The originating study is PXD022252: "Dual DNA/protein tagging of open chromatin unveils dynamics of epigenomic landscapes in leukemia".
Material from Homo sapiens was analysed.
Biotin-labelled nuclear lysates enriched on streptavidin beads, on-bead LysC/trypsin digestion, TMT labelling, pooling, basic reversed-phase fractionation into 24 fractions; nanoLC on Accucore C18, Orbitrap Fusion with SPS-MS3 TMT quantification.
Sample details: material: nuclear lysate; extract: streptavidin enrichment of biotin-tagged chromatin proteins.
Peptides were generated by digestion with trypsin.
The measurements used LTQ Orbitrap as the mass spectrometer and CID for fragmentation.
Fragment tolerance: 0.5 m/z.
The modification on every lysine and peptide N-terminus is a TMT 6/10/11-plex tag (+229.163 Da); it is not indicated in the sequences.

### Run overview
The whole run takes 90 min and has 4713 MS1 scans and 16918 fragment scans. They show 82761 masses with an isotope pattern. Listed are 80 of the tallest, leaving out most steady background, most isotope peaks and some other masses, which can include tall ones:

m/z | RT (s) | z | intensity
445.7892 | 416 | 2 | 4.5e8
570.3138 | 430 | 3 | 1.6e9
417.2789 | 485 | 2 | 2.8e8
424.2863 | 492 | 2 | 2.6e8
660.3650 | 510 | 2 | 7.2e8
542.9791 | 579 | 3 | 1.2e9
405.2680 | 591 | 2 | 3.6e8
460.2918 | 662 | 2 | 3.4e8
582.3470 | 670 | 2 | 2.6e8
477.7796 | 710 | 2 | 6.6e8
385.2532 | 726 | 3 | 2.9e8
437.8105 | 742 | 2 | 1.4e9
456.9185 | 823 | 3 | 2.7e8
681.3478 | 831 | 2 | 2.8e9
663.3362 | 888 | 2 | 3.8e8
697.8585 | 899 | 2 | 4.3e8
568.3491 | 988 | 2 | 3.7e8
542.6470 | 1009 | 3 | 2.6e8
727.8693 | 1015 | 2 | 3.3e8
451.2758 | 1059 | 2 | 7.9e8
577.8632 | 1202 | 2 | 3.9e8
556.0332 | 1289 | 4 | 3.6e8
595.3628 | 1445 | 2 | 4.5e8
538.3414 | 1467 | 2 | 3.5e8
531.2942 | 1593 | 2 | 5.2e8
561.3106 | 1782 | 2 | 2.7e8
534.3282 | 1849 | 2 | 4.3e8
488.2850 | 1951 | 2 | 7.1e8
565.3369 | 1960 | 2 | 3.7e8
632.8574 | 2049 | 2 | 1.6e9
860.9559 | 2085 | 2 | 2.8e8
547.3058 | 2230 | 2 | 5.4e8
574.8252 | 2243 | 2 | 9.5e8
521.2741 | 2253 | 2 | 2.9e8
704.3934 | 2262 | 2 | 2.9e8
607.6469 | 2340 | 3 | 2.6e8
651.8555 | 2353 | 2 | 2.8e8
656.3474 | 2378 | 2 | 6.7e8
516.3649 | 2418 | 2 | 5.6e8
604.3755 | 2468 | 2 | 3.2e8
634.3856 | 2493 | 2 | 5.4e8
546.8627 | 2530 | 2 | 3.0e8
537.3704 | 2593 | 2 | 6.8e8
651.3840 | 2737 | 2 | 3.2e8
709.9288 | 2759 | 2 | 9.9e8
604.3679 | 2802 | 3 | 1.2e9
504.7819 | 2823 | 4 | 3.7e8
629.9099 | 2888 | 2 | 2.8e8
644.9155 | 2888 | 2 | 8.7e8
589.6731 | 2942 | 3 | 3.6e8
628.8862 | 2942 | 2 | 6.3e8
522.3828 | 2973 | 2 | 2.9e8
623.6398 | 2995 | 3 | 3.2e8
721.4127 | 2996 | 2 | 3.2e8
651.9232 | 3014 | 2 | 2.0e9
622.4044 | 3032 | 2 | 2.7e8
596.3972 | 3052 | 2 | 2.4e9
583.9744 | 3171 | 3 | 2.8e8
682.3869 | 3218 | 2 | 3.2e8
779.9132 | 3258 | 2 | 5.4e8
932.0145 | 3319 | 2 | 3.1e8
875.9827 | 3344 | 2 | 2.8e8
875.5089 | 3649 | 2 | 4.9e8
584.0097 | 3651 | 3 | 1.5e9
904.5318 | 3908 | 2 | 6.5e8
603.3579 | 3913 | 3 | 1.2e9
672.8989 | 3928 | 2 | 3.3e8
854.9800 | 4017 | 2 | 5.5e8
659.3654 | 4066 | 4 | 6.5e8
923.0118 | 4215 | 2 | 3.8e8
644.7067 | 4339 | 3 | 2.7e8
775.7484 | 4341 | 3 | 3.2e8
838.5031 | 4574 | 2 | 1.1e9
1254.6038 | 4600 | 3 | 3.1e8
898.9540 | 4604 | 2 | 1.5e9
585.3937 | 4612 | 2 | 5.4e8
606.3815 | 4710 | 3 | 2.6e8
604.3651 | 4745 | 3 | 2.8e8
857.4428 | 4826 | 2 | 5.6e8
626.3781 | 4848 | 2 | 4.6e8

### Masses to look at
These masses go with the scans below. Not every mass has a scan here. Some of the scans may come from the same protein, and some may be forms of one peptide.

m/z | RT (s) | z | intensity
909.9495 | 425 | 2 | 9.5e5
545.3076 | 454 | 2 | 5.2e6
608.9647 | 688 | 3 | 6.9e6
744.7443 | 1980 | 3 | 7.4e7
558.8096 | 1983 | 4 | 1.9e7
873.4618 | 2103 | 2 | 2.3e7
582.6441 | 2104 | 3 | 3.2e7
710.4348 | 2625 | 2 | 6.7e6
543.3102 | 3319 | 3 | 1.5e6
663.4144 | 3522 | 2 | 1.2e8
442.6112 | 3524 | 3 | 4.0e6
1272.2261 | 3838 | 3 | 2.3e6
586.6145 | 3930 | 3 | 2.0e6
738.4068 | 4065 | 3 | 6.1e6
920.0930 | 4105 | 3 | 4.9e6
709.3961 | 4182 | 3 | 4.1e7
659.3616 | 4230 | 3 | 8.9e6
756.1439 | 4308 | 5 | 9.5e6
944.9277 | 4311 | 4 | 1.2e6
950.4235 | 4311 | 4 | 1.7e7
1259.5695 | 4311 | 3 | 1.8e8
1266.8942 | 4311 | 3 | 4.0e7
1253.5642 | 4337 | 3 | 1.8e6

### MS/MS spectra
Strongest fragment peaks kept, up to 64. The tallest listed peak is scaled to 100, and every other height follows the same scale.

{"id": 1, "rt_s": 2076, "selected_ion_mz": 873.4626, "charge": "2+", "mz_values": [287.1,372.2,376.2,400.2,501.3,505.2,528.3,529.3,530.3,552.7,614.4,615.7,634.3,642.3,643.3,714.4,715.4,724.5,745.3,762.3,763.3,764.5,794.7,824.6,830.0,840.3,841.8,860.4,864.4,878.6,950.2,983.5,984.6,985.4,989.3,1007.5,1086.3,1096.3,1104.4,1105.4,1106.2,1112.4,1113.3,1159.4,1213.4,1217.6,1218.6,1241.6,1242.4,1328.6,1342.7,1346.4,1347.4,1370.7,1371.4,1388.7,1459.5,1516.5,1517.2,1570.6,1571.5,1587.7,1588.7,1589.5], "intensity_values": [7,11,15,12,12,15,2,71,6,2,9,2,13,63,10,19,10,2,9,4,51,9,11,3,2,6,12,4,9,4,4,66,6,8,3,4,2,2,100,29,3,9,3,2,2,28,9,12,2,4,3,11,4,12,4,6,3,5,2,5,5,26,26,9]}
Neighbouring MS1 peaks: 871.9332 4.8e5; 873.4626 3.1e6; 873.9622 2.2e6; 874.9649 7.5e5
What each peak is: {"y1": 376.2, "y2": 505.2, "y3": 634.3, "y4": 763.3, "y6": 1007.5, "y7": 1104.4, "y7++": 552.7, "y8": 1217.6, "y10": 1459.5, "b1": 287.1, "b2": 400.2, "b3": 529.3, "b4": 642.3, "b7": 983.5, "b8": 1112.4, "b9": 1241.6, "b10": 1370.7, "y4-H2O": 745.3, "y5-H2O": 860.4, "y6-H2O": 989.3, "y9-H2O": 1328.6, "a2": 372.2, "a3": 501.3, "a4": 614.4, "a6": 840.3, "a10": 1342.7, "precursor-H2O++": 864.4, "b3 13C": 530.3, "b4 13C": 643.3, "y4 13C": 764.5, "b7 13C": 984.6, "y7 13C": 1105.4, "b8 13C": 1113.3, "y8 13C": 1218.6, "b9 13C": 1242.4}
Peptide: GLELPEDEEEK
Estimated probability: 99%
Protein: Heat shock protein HSP 90-alpha (HSP90AA1, P07900) (or a close relative)

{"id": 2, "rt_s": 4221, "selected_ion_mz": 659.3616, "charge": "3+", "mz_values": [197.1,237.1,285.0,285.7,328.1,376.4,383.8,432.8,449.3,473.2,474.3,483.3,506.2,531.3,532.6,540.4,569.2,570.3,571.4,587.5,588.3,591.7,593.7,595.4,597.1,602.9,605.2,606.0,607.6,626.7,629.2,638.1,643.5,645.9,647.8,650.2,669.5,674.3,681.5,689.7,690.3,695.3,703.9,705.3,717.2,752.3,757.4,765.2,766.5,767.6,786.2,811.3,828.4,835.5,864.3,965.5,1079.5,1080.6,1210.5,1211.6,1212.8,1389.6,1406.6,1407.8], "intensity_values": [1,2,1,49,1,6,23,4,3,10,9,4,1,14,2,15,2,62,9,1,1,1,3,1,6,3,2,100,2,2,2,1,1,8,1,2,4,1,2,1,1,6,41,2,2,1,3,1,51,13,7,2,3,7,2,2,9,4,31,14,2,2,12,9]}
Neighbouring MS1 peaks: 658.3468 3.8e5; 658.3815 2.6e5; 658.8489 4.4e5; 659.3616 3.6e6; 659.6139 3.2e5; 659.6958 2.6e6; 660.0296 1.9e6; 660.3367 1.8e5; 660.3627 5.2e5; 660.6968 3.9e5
What each peak is: {"y1": 376.4, "y2": 473.2, "y2++": 237.1, "y3": 570.3, "y3++": 285.7, "y4": 669.5, "y5": 766.5, "y5++": 383.8, "y6++": 449.3, "b3": 588.3, "b5": 864.3, "b5++": 432.8, "b6++": 483.3, "b7": 1079.5, "b7++": 540.4, "b8": 1210.5, "b8++": 606.0, "b10": 1406.6, "b10++": 703.9, "b7-H2O++": 531.3, "b10-NH3": 1389.6, "y3 13C": 571.4, "y5 13C": 767.6, "b7 13C": 1080.6, "b8 13C": 1211.6, "b10 13C": 1407.8}
Peptide: LMNEFTNMPVPPK
Estimated probability: 99%
Protein: Ubiquitin carboxyl-terminal hydrolase 10 (USP10, Q14694)

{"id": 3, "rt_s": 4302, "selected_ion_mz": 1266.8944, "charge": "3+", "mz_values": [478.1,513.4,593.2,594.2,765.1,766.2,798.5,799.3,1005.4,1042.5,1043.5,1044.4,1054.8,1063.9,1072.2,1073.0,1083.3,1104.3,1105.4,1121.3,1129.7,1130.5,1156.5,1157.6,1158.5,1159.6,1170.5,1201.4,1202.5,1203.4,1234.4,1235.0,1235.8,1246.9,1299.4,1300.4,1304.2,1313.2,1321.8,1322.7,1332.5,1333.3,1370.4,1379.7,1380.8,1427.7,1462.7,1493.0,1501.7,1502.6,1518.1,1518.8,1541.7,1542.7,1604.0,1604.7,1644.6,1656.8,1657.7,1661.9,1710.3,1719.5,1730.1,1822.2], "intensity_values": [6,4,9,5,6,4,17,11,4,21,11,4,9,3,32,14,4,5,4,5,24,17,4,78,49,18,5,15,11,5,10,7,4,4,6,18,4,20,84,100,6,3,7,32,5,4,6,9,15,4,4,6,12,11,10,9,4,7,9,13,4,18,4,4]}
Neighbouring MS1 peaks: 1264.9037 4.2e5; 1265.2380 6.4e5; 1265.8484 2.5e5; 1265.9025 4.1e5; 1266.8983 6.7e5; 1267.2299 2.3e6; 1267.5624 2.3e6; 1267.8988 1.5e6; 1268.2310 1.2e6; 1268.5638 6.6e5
What each peak is: {"y4": 478.1, "y5": 593.2, "y7": 765.1, "y10": 1104.3, "y11": 1201.4, "y12": 1332.5, "y20++": 1072.2, "y21++": 1129.7, "y25++": 1321.8, "b3": 513.4, "b6": 798.5, "b8": 1042.5, "b9": 1157.6, "b13": 1541.7, "b14": 1656.8, "b22++": 1234.4, "b29++": 1604.0, "y27-H2O++": 1427.7, "b6 13C": 799.3, "y10 13C": 1105.4, "y11 13C": 1202.5, "y12 13C": 1333.3, "b13 13C": 1542.7, "b14 13C": 1657.7}
Peptide: LGLGIDEDDPTADDTSAAVTEEMPPLEGDDDTSR with a sodium ion in place of a proton (+21.982 Da) (unlocalised)
Estimated probability: 40%
Protein: Heat shock protein HSP 90-alpha (HSP90AA1, P07900), if the peptide is right

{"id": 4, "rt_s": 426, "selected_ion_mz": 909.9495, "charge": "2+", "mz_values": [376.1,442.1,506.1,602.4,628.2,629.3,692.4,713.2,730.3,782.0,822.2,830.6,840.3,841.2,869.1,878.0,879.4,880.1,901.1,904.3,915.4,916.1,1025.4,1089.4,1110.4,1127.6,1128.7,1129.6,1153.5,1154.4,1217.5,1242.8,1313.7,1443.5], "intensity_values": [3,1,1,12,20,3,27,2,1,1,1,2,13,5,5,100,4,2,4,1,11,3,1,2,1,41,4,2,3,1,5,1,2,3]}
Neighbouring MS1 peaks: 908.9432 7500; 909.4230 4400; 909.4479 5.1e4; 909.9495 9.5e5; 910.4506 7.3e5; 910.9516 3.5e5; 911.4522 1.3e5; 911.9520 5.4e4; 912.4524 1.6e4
What each peak is: {"y1": 376.1, "y3": 602.4, "y6": 915.4, "y8": 1127.6, "b4": 692.4, "b9": 1217.5, "b11": 1443.5, "y5-H2O": 840.3, "precursor-H2O++": 901.1, "y5-H2O 13C": 841.2, "y8 13C": 1128.7}
Peptide: M(ox)EADPDGQQPEK
Estimated probability: 99%
Protein: SWI/SNF complex subunit SMARCC1 (SMARCC1, Q92922)

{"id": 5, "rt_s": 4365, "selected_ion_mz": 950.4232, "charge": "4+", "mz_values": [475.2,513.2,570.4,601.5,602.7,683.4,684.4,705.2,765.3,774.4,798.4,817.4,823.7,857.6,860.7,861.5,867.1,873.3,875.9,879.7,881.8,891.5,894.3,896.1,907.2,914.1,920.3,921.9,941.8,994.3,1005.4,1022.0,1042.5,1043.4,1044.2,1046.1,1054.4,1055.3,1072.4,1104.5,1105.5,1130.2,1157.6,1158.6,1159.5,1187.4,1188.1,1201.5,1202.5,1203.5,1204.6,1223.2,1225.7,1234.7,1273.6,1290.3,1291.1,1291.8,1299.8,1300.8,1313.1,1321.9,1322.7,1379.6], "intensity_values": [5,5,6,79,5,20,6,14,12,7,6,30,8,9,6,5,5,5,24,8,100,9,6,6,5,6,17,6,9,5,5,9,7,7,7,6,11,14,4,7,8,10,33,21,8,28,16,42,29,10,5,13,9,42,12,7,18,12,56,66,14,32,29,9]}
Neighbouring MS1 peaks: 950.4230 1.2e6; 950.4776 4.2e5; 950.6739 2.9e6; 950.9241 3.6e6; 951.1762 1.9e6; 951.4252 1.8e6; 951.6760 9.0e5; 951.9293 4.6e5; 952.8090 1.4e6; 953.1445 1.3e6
What each peak is: {"y7": 765.3, "y8": 894.3, "y10": 1104.5, "y11": 1201.5, "y11++": 601.5, "y15++": 857.6, "y22++": 1187.4, "y25++": 1321.9, "b3": 513.2, "b4": 570.4, "b5": 683.4, "b6": 798.4, "b8": 1042.5, "b9": 1157.6, "b23++": 1299.8, "b5 13C": 684.4, "b9 13C": 1158.6, "y11 13C": 1202.5}
Peptide: LGLGIDEDDPTADDTSAAVTEEMPPLEGDDDTSR and a sodium ion in place of a proton (+21.982 Da), position not fixed by the fragments
Estimated probability: 40%
Protein: Heat shock protein HSP 90-alpha (HSP90AA1, P07900), if the peptide is right

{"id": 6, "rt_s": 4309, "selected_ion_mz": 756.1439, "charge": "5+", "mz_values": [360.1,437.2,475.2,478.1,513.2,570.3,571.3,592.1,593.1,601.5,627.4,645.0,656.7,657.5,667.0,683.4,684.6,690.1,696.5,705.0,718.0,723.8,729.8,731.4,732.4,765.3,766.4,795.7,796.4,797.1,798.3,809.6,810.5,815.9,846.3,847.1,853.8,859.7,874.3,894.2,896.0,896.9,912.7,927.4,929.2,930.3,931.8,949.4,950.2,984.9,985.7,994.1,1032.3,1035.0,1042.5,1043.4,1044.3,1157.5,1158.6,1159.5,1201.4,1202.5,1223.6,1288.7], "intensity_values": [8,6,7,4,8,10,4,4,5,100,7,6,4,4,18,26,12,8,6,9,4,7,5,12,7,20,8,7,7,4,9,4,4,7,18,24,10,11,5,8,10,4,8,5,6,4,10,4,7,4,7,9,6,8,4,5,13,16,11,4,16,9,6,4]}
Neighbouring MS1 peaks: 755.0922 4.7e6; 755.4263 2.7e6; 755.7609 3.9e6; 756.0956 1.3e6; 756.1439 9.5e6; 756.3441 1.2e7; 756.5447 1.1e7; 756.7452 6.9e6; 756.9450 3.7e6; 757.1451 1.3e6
What each peak is: {"y4": 478.1, "y5": 593.1, "y7": 765.3, "y8": 894.2, "y11": 1201.4, "y11++": 601.5, "y12++": 667.0, "y13++": 731.4, "y14++": 795.7, "y15++": 846.3, "y16++": 896.0, "y17++": 931.8, "b3": 513.2, "b4": 570.3, "b5": 683.4, "b6": 798.3, "b7": 927.4, "b8": 1042.5, "b9": 1157.5, "b18++": 994.1, "b19++": 1043.4, "b23++": 1288.7, "y6-H2O": 690.1, "b17-H2O++": 949.4, "b18-H2O++": 984.9, "b19-H2O++ or b19-NH3++": 1035.0, "b4 13C": 571.3, "b5 13C": 684.6, "y7 13C": 766.4, "y11 13C": 1202.5}
Peptide: LGLGIDEDDPTADDTSAAVTEEMPPLEGDDDTSR
Estimated probability: 99%
Protein: Heat shock protein HSP 90-alpha (HSP90AA1, P07900)

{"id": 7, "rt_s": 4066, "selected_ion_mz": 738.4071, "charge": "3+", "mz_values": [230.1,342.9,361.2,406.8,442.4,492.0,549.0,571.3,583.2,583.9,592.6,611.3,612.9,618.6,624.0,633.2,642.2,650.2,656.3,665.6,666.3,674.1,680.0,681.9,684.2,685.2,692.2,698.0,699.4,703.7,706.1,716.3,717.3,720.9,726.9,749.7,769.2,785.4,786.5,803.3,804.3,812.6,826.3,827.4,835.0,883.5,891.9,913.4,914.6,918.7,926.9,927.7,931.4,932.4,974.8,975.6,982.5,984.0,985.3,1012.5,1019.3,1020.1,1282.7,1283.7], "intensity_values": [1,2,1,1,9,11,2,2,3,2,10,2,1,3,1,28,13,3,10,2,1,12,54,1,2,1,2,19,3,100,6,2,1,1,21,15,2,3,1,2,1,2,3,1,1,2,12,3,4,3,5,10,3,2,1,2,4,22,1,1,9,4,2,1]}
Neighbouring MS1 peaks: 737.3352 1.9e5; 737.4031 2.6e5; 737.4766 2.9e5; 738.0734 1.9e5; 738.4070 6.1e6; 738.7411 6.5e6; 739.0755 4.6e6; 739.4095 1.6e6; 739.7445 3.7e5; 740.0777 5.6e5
What each peak is: {"y8": 716.3, "y9": 803.3, "y10": 931.4, "b7": 883.5, "b7++": 442.4, "b8": 982.5, "b8++": 492.0, "b10++": 592.6, "b11++": 642.2, "b12++": 706.1, "b13++": 749.7, "b16++": 891.9, "b17++": 926.9, "b18++": 984.0, "b19++": 1019.3, "b19+++": 680.0, "b20+++": 703.7, "y8-NH3": 699.4, "y9-H2O": 785.4, "b11-H2O++": 633.2, "y9-H2O 13C": 786.5, "y9 13C": 804.3, "y10 13C": 932.4}
Peptide: AQAALQAVNSVQSGNLALAAS
Estimated probability: 90%
Protein: Polypyrimidine tract-binding protein 1 (PTBP1, P26599)

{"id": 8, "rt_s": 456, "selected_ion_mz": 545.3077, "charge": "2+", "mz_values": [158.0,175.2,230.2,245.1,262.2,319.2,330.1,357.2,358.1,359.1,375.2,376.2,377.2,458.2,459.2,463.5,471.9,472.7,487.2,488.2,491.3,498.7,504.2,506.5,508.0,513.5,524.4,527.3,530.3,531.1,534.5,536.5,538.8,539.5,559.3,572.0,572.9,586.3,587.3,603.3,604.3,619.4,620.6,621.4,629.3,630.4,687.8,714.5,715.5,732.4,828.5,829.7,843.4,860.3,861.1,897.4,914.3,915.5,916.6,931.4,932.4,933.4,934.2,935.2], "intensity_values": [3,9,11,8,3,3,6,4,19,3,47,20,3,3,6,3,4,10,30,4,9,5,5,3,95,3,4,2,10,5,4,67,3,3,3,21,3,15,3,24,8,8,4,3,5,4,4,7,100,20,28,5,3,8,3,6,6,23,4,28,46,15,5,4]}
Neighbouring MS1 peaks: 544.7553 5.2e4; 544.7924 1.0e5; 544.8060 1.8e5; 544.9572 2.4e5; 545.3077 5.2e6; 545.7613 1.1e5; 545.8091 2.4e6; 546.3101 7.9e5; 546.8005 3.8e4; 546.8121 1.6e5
What each peak is: {"y1": 175.2, "y2": 262.2, "y3": 375.2, "y4": 504.2, "y5": 603.3, "y6": 732.4, "b1": 358.1, "b2": 487.2, "b3": 586.3, "b4": 715.5, "b5": 828.5, "b6": 915.5, "y1-NH3": 158.0, "y2-NH3": 245.1, "y3-H2O": 357.2, "y6-H2O": 714.5, "b6-H2O": 897.4, "a1": 330.1, "a2": 459.2, "precursor-H2O++": 536.5, "b1 13C": 359.1, "b2 13C": 488.2, "b3 13C": 587.3, "y5 13C": 604.3, "b6 13C": 916.6}
Peptide: QEVEISR
Estimated probability: 99%
Protein: Ubiquitin carboxyl-terminal hydrolase 10 (USP10, Q14694)

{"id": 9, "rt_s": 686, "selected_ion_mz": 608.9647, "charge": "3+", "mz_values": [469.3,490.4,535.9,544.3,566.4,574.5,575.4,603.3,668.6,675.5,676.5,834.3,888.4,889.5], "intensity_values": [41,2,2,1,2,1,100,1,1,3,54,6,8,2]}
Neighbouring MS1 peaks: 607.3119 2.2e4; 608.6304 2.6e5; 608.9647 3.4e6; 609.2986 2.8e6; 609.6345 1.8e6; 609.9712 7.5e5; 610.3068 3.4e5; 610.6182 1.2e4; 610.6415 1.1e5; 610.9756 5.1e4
What each peak is: no ion series assigned
Peptide: not identified

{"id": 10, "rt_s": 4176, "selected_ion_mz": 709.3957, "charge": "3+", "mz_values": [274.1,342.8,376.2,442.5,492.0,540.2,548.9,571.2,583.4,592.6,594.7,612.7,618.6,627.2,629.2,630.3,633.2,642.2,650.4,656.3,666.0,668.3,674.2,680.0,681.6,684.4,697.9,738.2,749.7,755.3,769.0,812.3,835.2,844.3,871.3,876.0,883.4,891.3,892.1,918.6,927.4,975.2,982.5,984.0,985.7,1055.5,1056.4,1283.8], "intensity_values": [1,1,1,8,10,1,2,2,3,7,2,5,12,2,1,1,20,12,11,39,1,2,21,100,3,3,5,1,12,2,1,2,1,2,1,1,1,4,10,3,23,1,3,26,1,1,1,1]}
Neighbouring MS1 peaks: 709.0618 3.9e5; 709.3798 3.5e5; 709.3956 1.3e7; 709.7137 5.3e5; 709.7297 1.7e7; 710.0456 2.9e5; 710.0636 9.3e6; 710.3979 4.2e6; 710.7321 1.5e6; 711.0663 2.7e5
Relative to scan 7, the neutral mass is about 87.03 Da lighter. Recurring here: that scan's b8, b8++, b10++, b11++, b13++, b17++ and b18++. Shifted by that mass: scan 7's y10 to 844.3 (y9 here).
What each peak is: {"y9": 844.3, "b5": 684.4, "b8": 982.5, "b8++": 492.0, "b10++": 592.6, "b11++": 642.2, "b13++": 749.7, "b16++": 891.3, "b17++": 927.4, "b18++": 984.0, "b10-H2O++": 583.4, "a5": 656.3, "b11-H2O++ or b11-NH3++": 633.2}
Peptide: AQAALQAVNSVQSGNLALAA
Estimated probability: 90%
Protein: Polypyrimidine tract-binding protein 1 (PTBP1, P26599)

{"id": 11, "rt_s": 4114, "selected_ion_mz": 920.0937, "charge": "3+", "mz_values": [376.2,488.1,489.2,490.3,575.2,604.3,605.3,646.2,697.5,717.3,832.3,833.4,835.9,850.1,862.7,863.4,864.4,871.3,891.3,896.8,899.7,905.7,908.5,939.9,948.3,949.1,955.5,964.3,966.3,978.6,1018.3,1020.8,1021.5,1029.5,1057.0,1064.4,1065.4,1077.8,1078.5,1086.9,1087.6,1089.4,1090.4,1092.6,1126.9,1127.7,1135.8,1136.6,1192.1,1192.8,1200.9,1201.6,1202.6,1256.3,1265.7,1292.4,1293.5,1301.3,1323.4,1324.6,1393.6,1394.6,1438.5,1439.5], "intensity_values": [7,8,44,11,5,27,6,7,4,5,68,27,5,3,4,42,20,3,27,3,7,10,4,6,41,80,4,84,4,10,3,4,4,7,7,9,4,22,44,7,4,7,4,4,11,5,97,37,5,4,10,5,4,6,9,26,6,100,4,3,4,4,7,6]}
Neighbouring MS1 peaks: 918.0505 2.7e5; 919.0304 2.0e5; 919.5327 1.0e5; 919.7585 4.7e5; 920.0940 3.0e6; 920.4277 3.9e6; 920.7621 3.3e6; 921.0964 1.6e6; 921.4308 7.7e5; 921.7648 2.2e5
What each peak is: {"y1": 376.2, "y2": 489.2, "y3": 604.3, "y6": 863.4, "y7": 978.6, "y9": 1292.4, "y10": 1393.6, "y10++": 697.5, "y14++": 964.3, "y16++": 1057.0, "y17++": 1092.6, "y19++": 1200.9, "b2": 488.1, "b3": 575.2, "b4": 646.2, "b5": 717.3, "b6": 832.3, "b7": 1018.3, "b8": 1089.4, "b13++": 891.3, "b14++": 948.3, "b17++": 1077.8, "b18++ or y18++": 1135.8, "y2 13C": 490.3, "y3 13C": 605.3, "b6 13C": 833.4, "y6 13C": 864.4, "b8 13C": 1090.4, "y9 13C": 1293.5, "y10 13C": 1394.6}
Peptide: EESAADWALYTYEDGSDDLK with a sodium ion in place of a proton (+21.982 Da); the site is not settled
Estimated probability: 90%
Protein: Drebrin (DBN1, Q16643)

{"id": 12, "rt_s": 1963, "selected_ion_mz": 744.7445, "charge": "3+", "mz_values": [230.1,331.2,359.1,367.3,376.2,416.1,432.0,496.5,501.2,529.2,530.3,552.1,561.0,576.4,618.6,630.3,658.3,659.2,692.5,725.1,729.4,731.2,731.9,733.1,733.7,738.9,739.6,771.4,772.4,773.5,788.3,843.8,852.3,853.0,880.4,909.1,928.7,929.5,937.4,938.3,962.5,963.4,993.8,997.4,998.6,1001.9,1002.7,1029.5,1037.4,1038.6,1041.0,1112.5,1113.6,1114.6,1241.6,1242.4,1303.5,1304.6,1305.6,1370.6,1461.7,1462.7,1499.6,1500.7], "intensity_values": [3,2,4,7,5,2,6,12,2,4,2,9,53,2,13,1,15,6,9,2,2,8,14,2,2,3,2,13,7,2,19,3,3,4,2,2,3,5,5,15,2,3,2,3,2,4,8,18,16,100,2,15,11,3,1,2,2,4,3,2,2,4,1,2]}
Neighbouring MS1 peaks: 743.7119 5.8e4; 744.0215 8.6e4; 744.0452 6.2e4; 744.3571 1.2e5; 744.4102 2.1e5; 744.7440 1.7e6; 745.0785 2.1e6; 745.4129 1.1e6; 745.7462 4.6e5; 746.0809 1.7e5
What each peak is: {"y1": 376.2, "y2++": 367.3, "y3++": 432.0, "y4++": 496.5, "y5++": 561.0, "y6++": 618.6, "y8": 1461.7, "y9++": 788.3, "y10++": 852.3, "y12++": 937.4, "b2": 416.1, "b3": 529.2, "b4": 658.3, "b5": 771.4, "b7": 997.4, "b8": 1112.5, "b9": 1241.6, "b10": 1370.6, "b11": 1499.6, "a1": 331.2, "a3": 501.2, "b3 13C": 530.3, "b4 13C": 659.2, "b5 13C": 772.4, "b7 13C": 998.6, "b8 13C": 1113.6}
Peptide: EGLELPEDEEEKK
Estimated probability: 99%
Protein: Heat shock protein HSP 90-alpha (HSP90AA1, P07900) (or a close relative)

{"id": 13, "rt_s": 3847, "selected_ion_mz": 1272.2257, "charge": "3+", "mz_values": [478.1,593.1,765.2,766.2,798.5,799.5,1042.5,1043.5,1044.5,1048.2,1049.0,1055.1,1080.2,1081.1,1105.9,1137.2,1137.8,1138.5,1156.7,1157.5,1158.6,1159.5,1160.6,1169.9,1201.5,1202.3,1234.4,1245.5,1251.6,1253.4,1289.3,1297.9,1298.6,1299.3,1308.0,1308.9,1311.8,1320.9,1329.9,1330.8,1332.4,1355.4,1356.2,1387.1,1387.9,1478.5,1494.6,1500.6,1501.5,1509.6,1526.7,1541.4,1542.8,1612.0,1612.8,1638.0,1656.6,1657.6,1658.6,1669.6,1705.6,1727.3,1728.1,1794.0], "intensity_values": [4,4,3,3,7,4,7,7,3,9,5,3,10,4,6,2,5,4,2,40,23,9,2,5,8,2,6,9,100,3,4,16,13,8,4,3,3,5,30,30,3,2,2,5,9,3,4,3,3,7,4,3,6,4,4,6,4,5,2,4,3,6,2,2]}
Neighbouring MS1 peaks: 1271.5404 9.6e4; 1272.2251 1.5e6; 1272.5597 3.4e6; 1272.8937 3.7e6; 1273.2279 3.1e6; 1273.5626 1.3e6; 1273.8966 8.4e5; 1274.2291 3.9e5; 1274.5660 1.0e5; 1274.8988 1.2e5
What each peak is: {"y4": 478.1, "y5": 593.1, "y7": 765.2, "y11": 1201.5, "y20++": 1080.2, "y25++": 1329.9, "y26++": 1387.1, "b6": 798.5, "b8": 1042.5, "b9": 1157.5, "b14": 1656.6, "b19++": 1043.5, "b24++": 1356.2, "b23-H2O++": 1298.6, "b6 13C": 799.5, "b9 13C": 1158.6}
Peptide: LGLGIDEDDPTADDTSAAVTEEM(ox)PPLEGDDDTSR + a sodium ion in place of a proton (+21.982 Da) (site open)
Estimated probability: 40%
Protein: Heat shock protein HSP 90-alpha (HSP90AA1, P07900), if the peptide is right

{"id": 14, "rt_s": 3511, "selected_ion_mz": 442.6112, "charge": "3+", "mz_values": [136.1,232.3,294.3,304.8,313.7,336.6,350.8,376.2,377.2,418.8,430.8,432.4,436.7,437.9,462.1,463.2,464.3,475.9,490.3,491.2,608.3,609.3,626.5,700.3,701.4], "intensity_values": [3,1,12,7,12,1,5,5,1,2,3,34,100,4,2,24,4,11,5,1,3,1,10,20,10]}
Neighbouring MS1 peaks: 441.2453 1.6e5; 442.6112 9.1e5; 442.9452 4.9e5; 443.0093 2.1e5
What each peak is: {"y1": 376.2, "y2": 463.2, "y3": 626.5, "y3++": 313.7, "y5++": 418.8, "b2": 490.3, "b3++": 294.3, "b4": 700.3, "b4++": 350.8, "b5++": 432.4, "b6++": 475.9, "y3-H2O": 608.3, "precursor-H2O+++": 436.7, "immonium Y": 136.1, "y2 13C": 464.3, "b2 13C": 491.2, "y3-H2O 13C": 609.3, "b4 13C": 701.4}
Peptide: FIPLYSK
Estimated probability: 99%
Protein: Ubiquitin carboxyl-terminal hydrolase 10 (USP10, Q14694)

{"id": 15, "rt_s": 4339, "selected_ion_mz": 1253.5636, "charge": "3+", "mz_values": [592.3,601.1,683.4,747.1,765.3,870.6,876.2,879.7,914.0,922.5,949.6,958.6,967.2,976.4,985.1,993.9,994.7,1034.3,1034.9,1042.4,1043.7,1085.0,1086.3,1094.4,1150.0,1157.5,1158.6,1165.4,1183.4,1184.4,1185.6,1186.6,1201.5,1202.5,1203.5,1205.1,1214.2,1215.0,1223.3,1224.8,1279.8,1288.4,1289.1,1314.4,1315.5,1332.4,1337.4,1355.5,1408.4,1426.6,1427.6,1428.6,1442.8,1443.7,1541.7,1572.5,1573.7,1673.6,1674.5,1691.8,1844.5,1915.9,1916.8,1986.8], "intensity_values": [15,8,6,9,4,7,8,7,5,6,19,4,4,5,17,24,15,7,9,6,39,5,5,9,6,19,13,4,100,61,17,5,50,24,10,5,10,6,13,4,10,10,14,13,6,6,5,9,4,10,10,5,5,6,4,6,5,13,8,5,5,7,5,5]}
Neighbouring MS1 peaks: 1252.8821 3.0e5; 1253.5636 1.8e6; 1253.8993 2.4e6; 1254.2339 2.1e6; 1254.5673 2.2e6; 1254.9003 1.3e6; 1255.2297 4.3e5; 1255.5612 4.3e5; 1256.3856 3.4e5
What each peak is: no ion series assigned
Peptide: unidentified

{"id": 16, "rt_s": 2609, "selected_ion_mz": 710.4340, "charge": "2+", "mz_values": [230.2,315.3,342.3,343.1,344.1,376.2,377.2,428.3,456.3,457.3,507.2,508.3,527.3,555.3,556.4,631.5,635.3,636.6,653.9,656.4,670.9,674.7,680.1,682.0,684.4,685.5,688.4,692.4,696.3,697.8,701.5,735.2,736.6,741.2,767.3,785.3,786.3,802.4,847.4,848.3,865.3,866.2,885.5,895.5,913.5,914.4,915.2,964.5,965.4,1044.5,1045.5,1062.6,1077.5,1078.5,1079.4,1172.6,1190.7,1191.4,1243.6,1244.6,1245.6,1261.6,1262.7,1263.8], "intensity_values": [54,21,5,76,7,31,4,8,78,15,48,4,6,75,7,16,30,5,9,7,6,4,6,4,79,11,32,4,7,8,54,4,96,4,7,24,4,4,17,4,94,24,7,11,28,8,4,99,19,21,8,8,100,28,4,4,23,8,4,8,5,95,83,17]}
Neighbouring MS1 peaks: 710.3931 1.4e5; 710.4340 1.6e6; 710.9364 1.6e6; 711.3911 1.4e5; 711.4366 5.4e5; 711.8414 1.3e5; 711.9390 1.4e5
What each peak is: {"y1": 376.2, "y2": 507.2, "y3": 635.3, "y5": 865.3, "y6": 964.5, "y7": 1077.5, "b1": 343.1, "b2": 456.3, "b3": 555.3, "b4": 684.4, "b5": 785.3, "b6": 913.5, "b7": 1044.5, "y5-H2O": 847.4, "b5-H2O": 767.3, "b6-H2O": 895.5, "a1": 315.3, "a2": 428.3, "a3": 527.3, "a4": 656.4, "a6": 885.5, "precursor-H2O++": 701.5, "y1 13C": 377.2, "b2 13C": 457.3, "y2 13C": 508.3, "b3 13C": 556.4, "b4 13C": 685.5, "b5 13C": 786.3, "y5 13C": 866.2, "b6 13C": 914.4, "y6 13C": 965.4, "b7 13C": 1045.5, "y7 13C": 1078.5}
Peptide: LLVETQMK
Estimated probability: 99%
Protein: SWI/SNF complex subunit SMARCC1 (SMARCC1, Q92922) (or a close relative)

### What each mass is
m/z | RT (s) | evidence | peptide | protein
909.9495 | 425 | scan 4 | M(ox)EADPDGQQPEK | SMARCC1
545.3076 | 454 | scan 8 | QEVEISR | USP10
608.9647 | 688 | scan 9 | unknown | -
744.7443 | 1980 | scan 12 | EGLELPEDEEEKK | HSP90AA1 (or a close relative)
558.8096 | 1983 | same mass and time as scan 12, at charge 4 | EGLELPEDEEEKK | HSP90AA1 (or a close relative)
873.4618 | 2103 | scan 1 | GLELPEDEEEK | HSP90AA1 (or a close relative)
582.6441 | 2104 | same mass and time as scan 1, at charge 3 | GLELPEDEEEK | HSP90AA1 (or a close relative)
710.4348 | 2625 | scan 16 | LLVETQMK | SMARCC1 (or a close relative)
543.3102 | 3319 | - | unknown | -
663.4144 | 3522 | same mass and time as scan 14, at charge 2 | FIPLYSK | USP10
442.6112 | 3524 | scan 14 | FIPLYSK | USP10
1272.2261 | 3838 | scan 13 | LGLGIDEDDPTADDTSAAVTEEM(ox)PPLEGDDDTSR and a sodium ion in place of a proton (+21.982 Da), position not fixed by the fragments (only a guess) | HSP90AA1, if the peptide is right
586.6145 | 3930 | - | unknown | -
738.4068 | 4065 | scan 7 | AQAALQAVNSVQSGNLALAAS | PTBP1
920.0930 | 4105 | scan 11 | EESAADWALYTYEDGSDDLK with a sodium ion in place of a proton (+21.982 Da); the site is not settled | DBN1
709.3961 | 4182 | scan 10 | AQAALQAVNSVQSGNLALAA | PTBP1
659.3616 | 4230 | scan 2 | LMNEFTNMPVPPK | USP10
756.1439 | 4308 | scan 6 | LGLGIDEDDPTADDTSAAVTEEMPPLEGDDDTSR | HSP90AA1
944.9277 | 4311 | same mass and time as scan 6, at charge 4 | LGLGIDEDDPTADDTSAAVTEEMPPLEGDDDTSR | HSP90AA1
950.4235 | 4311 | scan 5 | LGLGIDEDDPTADDTSAAVTEEMPPLEGDDDTSR, carrying a sodium ion in place of a proton (+21.982 Da) at an undetermined site (only a guess) | HSP90AA1, if the peptide is right
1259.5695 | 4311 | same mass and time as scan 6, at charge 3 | LGLGIDEDDPTADDTSAAVTEEMPPLEGDDDTSR | HSP90AA1
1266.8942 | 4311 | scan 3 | LGLGIDEDDPTADDTSAAVTEEMPPLEGDDDTSR + a sodium ion in place of a proton (+21.982 Da) (site open) (only a guess) | HSP90AA1, if the peptide is right
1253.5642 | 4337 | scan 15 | unknown | -

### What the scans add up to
- Scans 1, 6 and 12: 3 peptides of Heat shock protein HSP 90-alpha (HSP90AA1, P07900). These scans cover residues 547-559 and 694-727 of its 732 residues. 2 of the peptides could also come from a close relative. Scans 3, 5 and 13 may belong here too.
- Scans 2, 8 and 14: 3 peptides of Ubiquitin carboxyl-terminal hydrolase 10 (USP10, Q14694). These scans cover residues 445-451, 468-480 and 665-671 of its 798 residues.
- Scans 4 and 16: 2 peptides of SWI/SNF complex subunit SMARCC1 (SMARCC1, Q92922). These scans cover residues 781-792 and 898-905 of its 1105 residues. 1 of the peptides could also come from a close relative.
- Scans 7 and 10: 2 peptides of Polypyrimidine tract-binding protein 1 (PTBP1, P26599). These scans cover residues 147-167 of its 557 residues.